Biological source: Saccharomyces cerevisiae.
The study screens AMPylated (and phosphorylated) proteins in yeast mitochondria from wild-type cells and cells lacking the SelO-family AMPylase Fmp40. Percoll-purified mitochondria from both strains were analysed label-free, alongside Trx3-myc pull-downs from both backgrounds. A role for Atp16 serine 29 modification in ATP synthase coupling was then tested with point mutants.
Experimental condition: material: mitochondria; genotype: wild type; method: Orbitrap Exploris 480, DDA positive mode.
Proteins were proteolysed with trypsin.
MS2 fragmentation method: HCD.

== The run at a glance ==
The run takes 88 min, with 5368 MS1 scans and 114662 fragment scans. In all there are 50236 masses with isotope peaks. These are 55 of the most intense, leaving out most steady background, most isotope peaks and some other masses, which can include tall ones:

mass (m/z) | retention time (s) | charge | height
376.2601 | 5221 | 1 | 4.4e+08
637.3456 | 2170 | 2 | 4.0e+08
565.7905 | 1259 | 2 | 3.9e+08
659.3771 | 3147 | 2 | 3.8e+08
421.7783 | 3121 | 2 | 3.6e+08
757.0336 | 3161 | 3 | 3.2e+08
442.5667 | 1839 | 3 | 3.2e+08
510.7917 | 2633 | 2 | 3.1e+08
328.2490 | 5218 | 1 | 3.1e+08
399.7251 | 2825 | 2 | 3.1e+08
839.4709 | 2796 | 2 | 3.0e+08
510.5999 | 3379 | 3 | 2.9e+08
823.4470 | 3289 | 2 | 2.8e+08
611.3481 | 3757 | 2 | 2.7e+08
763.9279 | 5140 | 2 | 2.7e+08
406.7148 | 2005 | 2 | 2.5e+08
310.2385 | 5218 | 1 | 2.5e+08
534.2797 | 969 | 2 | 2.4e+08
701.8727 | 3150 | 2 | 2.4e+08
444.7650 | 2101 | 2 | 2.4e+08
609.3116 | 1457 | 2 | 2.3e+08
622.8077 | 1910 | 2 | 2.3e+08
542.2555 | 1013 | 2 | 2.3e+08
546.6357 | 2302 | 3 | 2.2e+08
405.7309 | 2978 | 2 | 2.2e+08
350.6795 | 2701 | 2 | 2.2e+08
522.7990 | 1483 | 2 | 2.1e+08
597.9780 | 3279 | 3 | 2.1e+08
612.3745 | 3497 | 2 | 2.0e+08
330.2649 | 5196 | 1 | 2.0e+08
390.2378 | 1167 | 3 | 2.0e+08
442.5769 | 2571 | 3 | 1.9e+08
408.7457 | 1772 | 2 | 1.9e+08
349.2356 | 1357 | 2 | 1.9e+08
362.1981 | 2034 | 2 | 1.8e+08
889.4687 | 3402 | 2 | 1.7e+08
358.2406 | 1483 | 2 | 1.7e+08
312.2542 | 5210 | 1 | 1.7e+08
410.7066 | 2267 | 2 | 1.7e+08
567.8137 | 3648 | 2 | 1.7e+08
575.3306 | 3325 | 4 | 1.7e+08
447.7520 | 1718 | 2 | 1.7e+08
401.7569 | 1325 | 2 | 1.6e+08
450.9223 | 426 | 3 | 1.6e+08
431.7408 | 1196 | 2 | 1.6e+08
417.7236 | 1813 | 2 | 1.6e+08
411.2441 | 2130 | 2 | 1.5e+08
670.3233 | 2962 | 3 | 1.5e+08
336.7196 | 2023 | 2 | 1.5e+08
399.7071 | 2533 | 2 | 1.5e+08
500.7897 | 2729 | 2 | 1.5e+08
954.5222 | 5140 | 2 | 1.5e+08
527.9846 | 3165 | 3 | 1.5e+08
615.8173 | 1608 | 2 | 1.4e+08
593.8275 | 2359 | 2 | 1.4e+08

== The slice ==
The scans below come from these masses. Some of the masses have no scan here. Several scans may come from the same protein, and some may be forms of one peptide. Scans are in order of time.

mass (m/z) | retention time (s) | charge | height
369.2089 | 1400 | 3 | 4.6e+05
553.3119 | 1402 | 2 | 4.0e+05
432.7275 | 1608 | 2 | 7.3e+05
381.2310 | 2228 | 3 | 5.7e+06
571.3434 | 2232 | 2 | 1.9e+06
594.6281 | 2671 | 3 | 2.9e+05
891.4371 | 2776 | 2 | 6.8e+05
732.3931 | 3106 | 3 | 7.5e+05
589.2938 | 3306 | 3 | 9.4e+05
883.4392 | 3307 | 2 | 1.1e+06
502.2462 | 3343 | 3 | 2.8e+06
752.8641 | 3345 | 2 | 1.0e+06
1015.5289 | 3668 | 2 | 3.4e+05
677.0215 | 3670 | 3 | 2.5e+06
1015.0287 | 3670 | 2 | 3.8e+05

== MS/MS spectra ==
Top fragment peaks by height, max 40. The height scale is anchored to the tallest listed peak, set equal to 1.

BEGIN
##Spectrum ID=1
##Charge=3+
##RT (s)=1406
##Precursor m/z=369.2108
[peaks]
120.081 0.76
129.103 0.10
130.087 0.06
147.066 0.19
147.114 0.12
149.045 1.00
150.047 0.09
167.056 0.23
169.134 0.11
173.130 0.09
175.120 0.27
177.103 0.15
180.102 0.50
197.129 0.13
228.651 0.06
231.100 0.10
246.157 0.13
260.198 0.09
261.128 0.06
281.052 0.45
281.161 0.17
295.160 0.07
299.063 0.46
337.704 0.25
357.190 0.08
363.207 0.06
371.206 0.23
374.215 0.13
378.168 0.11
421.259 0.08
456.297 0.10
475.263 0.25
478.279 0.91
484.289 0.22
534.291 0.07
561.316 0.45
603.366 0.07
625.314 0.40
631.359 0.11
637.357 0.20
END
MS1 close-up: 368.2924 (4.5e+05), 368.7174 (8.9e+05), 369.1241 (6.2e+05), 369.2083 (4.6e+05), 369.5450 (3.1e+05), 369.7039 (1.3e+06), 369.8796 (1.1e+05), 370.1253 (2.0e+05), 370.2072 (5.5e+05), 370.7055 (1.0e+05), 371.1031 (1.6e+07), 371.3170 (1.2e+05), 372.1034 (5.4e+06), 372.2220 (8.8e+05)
Ion assignments:
175.12	y1 +R
246.16	y2 +A
374.22	y3 +Q
475.26	y4 +T
371.21	b3 +VRD
484.29	b4 +L
631.36	b5 +F
357.19	y3-NH3
177.10	b3-H2O^2
456.30	a4
603.37	a5
363.21	precursor-H2O^3
120.08	imm F
Assignment: VRDLFTQAR (99%)

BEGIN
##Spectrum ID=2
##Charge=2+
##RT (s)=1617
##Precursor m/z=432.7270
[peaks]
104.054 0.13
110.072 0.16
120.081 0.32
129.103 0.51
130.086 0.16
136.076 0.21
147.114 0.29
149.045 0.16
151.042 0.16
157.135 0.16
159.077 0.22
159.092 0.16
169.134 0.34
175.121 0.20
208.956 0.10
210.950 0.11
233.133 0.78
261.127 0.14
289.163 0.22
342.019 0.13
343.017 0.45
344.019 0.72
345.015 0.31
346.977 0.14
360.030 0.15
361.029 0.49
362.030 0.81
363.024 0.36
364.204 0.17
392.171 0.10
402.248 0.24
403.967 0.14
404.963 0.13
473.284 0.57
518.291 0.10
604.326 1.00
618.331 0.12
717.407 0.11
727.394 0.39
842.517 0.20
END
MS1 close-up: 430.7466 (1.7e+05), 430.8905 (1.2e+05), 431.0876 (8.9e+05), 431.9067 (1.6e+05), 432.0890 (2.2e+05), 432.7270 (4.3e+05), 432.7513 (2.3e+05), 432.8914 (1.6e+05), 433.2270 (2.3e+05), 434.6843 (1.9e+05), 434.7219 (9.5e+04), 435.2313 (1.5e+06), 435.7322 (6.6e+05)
Ion assignments:
175.12	y1 +R
289.16	y3 +GG
402.25	y4 +L
473.28	y5 +A
604.33	y6 +M
717.41	y7 +I
261.13	b2 +M[+15.9949]I
392.17	b3 +M
233.13	a2
104.05	imm M
Assignment: M[+15.9949]IMALGGR (99%)

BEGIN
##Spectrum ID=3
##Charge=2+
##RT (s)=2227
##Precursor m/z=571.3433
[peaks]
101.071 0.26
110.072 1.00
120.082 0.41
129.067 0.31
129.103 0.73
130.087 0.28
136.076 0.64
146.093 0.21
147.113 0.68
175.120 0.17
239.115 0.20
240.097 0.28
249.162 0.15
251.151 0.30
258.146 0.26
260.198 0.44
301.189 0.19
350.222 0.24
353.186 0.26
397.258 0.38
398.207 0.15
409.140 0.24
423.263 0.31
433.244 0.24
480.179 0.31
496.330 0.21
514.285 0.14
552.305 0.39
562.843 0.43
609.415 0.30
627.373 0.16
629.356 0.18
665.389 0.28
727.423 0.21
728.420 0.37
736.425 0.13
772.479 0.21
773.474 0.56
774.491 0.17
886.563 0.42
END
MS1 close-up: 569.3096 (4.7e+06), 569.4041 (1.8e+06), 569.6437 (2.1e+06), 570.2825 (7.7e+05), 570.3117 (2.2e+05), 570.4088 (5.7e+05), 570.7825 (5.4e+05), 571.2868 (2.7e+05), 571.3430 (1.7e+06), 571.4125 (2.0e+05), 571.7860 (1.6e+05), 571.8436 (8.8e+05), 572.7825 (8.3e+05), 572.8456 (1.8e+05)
Ion assignments:
147.11	y1 +K
260.20	y2 +L
397.26	y3 +H
496.33	y4 +V
609.42	y5 +L
772.48	y6 +Y
129.10	y1-H2O
130.09	y1-NH3
239.12	b2-H2O
240.10	b2-NH3
353.19	b3-NH3
727.42	b6-H2O
433.24	b7-NH3^2
101.07	a1
251.15	HL internal
350.22	LVH internal
110.07	imm H
136.08	imm Y
Assignment: QQIYLVHLK (99%)

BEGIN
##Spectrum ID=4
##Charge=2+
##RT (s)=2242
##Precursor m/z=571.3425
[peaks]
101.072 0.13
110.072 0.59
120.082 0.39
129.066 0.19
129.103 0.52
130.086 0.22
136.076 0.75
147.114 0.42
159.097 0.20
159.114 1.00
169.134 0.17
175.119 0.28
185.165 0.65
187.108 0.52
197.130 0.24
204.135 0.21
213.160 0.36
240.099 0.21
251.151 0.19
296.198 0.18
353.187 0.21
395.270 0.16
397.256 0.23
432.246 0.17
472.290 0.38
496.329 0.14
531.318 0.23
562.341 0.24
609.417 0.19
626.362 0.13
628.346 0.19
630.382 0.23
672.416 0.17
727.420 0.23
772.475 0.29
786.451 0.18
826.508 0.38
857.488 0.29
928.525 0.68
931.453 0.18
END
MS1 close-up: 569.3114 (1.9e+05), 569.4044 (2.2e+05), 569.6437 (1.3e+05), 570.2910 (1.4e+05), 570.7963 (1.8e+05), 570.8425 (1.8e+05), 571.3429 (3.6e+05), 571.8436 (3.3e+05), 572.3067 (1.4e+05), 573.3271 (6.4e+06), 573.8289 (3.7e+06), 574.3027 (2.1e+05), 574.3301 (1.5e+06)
The same precursor as scan 3 and at about the same time. Recurring here: that scan's y1, y3, y4, y5 and y6.
Ion assignments:
147.11	y1 +K
397.26	y3 +HL
496.33	y4 +V
609.42	y5 +L
772.48	y6 +Y
129.10	y1-H2O
130.09	y1-NH3
240.10	b2-NH3
353.19	b3-NH3
628.35	b5-H2O
727.42	b6-H2O
101.07	a1
562.34	precursor-H2O^2
110.07	imm H
136.08	imm Y
Assignment: QQIYLVHLK (99%)

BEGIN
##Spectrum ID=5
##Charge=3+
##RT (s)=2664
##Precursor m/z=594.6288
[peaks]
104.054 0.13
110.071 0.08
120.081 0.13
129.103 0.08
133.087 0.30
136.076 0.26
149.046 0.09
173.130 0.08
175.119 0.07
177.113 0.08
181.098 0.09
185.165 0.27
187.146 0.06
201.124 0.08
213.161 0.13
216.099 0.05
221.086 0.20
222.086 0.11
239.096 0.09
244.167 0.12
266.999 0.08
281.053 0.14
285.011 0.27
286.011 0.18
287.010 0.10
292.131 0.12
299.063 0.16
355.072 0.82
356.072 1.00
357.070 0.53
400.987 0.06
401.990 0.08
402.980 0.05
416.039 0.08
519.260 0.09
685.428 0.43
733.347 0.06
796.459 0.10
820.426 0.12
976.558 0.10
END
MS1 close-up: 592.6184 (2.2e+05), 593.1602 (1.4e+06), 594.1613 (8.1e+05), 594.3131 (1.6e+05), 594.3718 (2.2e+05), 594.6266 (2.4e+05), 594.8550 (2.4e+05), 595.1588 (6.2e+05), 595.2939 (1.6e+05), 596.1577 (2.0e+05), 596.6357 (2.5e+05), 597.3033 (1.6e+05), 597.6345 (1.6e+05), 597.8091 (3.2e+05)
Ion assignments:
244.17	y2 +PK
519.26	y5 +GMS
820.43	y8 +TSL
201.12	b2 +VT
129.10	y1-H2O
173.13	a2
104.05	imm M
Assignment: VTQMANAM[+15.9949]VTSLGMSPK (55%); else VTQM[+15.9949]ANAMVTSLGMSPK (35%)

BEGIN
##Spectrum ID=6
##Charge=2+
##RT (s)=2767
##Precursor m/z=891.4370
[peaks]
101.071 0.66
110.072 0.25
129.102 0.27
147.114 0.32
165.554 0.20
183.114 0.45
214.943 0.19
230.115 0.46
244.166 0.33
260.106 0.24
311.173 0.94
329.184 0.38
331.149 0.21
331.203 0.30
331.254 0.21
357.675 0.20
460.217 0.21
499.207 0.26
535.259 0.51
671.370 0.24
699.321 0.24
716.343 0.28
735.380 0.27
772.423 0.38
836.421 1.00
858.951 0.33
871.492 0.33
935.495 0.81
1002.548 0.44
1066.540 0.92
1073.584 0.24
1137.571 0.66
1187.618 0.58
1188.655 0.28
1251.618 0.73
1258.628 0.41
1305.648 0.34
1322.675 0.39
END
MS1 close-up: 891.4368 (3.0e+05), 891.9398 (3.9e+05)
Ion assignments:
147.11	y1 +K
244.17	y2 +P
331.20	y3 +S
535.26	y5 +GM[+15.9949]
735.38	y7 +SL
836.42	y8 +T
935.50	y9 +V
1066.54	y10 +M
1137.57	y11 +A
1251.62	y12 +N
329.18	b3 +VTQ
716.34	b7
129.10	y1-H2O
772.42	y8-CH4SO
871.49	y9-CH4SO
1187.62	y12-CH4SO
183.11	b2-H2O
311.17	b3-H2O
699.32	b7-NH3
230.12	TQ internal
260.11	QM internal
101.07	imm Q
Assignment: VTQMANAMVTSLGM[+15.9949]SPK (99%)

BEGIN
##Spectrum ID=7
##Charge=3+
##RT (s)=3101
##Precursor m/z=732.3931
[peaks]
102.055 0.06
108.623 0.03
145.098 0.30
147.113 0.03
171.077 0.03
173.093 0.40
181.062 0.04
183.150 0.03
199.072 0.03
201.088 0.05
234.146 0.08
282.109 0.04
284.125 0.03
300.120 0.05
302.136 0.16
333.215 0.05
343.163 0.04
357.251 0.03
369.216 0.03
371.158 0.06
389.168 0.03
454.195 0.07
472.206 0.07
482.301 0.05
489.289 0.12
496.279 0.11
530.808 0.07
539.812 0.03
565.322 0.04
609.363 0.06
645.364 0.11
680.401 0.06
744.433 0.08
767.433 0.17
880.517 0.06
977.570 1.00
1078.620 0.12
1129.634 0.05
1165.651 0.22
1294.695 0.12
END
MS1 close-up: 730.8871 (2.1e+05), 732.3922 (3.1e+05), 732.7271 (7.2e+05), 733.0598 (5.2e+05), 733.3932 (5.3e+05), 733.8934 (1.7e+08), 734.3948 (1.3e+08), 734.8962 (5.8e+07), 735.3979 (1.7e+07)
Ion assignments: no assignments
Assignment: none found

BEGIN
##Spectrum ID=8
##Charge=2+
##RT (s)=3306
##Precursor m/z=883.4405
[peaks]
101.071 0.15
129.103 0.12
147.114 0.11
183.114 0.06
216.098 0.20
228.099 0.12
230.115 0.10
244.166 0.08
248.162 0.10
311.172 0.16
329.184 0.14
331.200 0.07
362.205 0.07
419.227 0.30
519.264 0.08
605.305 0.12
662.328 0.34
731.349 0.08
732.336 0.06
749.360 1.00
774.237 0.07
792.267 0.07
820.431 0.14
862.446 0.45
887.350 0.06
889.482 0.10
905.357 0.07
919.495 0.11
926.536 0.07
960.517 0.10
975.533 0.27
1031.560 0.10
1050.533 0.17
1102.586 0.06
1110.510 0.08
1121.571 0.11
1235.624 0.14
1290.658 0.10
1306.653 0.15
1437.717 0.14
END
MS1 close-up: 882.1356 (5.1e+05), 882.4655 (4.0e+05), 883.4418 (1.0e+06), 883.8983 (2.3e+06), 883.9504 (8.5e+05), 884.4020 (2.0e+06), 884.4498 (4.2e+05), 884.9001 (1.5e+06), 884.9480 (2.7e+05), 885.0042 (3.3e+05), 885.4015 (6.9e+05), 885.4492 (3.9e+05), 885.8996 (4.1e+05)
Compared with scan 6, the neutral mass is about 15.99 Da lighter. Recurring here: scan 6's b3, y1, y2 and y3. Shifted by that mass: that scan's y5 to 519.26, y8 to 820.43, y9 to 919.50, y10 to 1050.53, y11 to 1121.57.
Ion assignments:
147.11	y1 +K
244.17	y2 +P
331.20	y3 +S
519.26	y5 +GM
820.43	y8 +TSL
919.50	y9 +V
1050.53	y10 +M
1121.57	y11 +A
1235.62	y12 +N
1306.65	y13 +A
1437.72	y14 +M
329.18	b3 +VTQ
129.10	y1-H2O
183.11	b2-H2O
311.17	b3-H2O
101.07	imm Q
Assignment: VTQMANAMVTSLGMSPK (99%)

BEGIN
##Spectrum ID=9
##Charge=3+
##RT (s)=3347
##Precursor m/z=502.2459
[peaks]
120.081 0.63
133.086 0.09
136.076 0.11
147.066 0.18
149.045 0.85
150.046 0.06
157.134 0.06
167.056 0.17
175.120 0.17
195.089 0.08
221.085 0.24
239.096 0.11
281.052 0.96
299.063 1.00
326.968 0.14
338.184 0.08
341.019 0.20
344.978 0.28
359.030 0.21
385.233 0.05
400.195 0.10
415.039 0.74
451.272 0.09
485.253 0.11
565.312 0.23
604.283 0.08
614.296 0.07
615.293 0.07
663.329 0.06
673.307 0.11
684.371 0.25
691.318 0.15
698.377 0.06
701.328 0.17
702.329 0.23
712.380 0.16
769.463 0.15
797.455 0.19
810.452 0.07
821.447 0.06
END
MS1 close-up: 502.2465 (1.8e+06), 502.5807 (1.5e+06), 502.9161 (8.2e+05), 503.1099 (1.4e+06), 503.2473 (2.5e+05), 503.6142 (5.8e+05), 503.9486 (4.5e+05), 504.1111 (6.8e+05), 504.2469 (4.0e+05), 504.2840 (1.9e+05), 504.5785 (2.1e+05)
Ion assignments:
175.12	y1 +R
485.25	y3 +YF
614.30	y4 +E
701.33	y5 +S
400.20	b3 +RNE
604.28	b5 +FG
691.32	b6 +S
673.31	b6-H2O
120.08	imm F
136.08	imm Y
Assignment: RNEFGSLSEYFR (99%)

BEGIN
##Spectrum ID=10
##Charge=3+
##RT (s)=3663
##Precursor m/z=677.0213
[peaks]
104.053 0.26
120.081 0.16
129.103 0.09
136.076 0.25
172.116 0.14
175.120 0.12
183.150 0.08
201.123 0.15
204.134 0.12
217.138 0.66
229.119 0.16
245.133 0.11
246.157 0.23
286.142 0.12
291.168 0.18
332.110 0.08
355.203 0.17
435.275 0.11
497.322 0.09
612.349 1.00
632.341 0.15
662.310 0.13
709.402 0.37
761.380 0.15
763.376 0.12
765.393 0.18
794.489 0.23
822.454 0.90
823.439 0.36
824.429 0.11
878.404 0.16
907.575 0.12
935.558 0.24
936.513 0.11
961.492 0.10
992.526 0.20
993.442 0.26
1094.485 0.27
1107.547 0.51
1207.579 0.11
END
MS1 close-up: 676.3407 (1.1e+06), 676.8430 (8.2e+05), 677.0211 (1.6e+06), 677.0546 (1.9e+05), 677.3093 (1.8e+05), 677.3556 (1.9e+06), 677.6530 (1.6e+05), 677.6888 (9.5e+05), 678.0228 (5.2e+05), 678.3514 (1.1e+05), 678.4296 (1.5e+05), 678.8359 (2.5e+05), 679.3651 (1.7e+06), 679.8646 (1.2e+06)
Ion assignments:
204.13	y2 +GK
291.17	y3 +S
632.34	y6 +NNL
763.38	y7 +M
878.40	y8 +D
993.44	y9 +D
1094.49	y10 +T
1207.58	y11 +L
497.32	b4
612.35	b5 +D
709.40	b6 +P
355.20	b6^2
935.56	b8 +LL
129.10	y1-H2O
907.58	a8
332.11	TDD internal
104.05	imm M
Assignment: RLNLDPLLTDDMNNLSGK (99%)

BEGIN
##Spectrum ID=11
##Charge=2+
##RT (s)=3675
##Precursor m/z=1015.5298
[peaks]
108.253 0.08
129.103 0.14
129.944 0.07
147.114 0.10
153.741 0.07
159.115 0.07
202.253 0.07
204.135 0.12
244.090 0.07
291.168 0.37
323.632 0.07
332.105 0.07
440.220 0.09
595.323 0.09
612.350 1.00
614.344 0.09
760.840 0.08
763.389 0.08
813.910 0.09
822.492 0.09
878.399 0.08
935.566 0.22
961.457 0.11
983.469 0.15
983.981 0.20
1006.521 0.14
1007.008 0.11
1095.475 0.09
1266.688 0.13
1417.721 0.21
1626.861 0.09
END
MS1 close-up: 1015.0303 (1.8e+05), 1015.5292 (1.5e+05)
Ion assignments:
147.11	y1 +K
204.14	y2 +G
291.17	y3 +S
763.39	y7
878.40	y8 +D
1417.72	y13
612.35	b5
822.49	b7 +PL
935.57	b8 +L
1266.69	b11 +TDD
129.10	y1-H2O
595.32	b5-NH3
1006.52	precursor-NH3^2
Assignment: RLNLDPLLTDDMNNLSGK isolated at M+1 (90%)

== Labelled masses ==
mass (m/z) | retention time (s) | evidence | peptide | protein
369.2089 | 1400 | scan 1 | VRDLFTQAR | AFG3
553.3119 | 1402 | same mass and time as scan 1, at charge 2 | VRDLFTQAR | AFG3
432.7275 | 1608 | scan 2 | M[+15.9949]IMALGGR | AFG3
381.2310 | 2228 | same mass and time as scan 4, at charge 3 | QQIYLVHLK | AFG3
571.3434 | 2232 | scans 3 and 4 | QQIYLVHLK | AFG3
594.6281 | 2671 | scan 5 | VTQMANAM[+15.9949]VTSLGMSPK (site uncertain) | AFG3
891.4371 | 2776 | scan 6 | VTQMANAMVTSLGM[+15.9949]SPK | AFG3
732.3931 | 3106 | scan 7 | unlabelled | -
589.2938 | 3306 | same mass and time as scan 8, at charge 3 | VTQMANAMVTSLGMSPK | AFG3
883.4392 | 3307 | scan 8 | VTQMANAMVTSLGMSPK | AFG3
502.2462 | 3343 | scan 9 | RNEFGSLSEYFR | AFG3
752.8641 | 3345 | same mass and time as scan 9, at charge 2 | RNEFGSLSEYFR | AFG3
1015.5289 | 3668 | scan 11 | RLNLDPLLTDDMNNLSGK isolated at M+1 | AFG3
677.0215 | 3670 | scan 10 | RLNLDPLLTDDMNNLSGK | AFG3
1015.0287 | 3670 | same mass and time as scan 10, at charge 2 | RLNLDPLLTDDMNNLSGK | AFG3

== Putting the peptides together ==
- Scans 1, 2, 3, 4, 5, 6, 8, 9, 10 and 11: 6 peptides of Mitochondrial inner membrane m-AAA protease component YTA10 (AFG3, P39925). These scans cover residues 101-112, 369-377, 466-492, 610-617 and 638-654 of its 761 residues.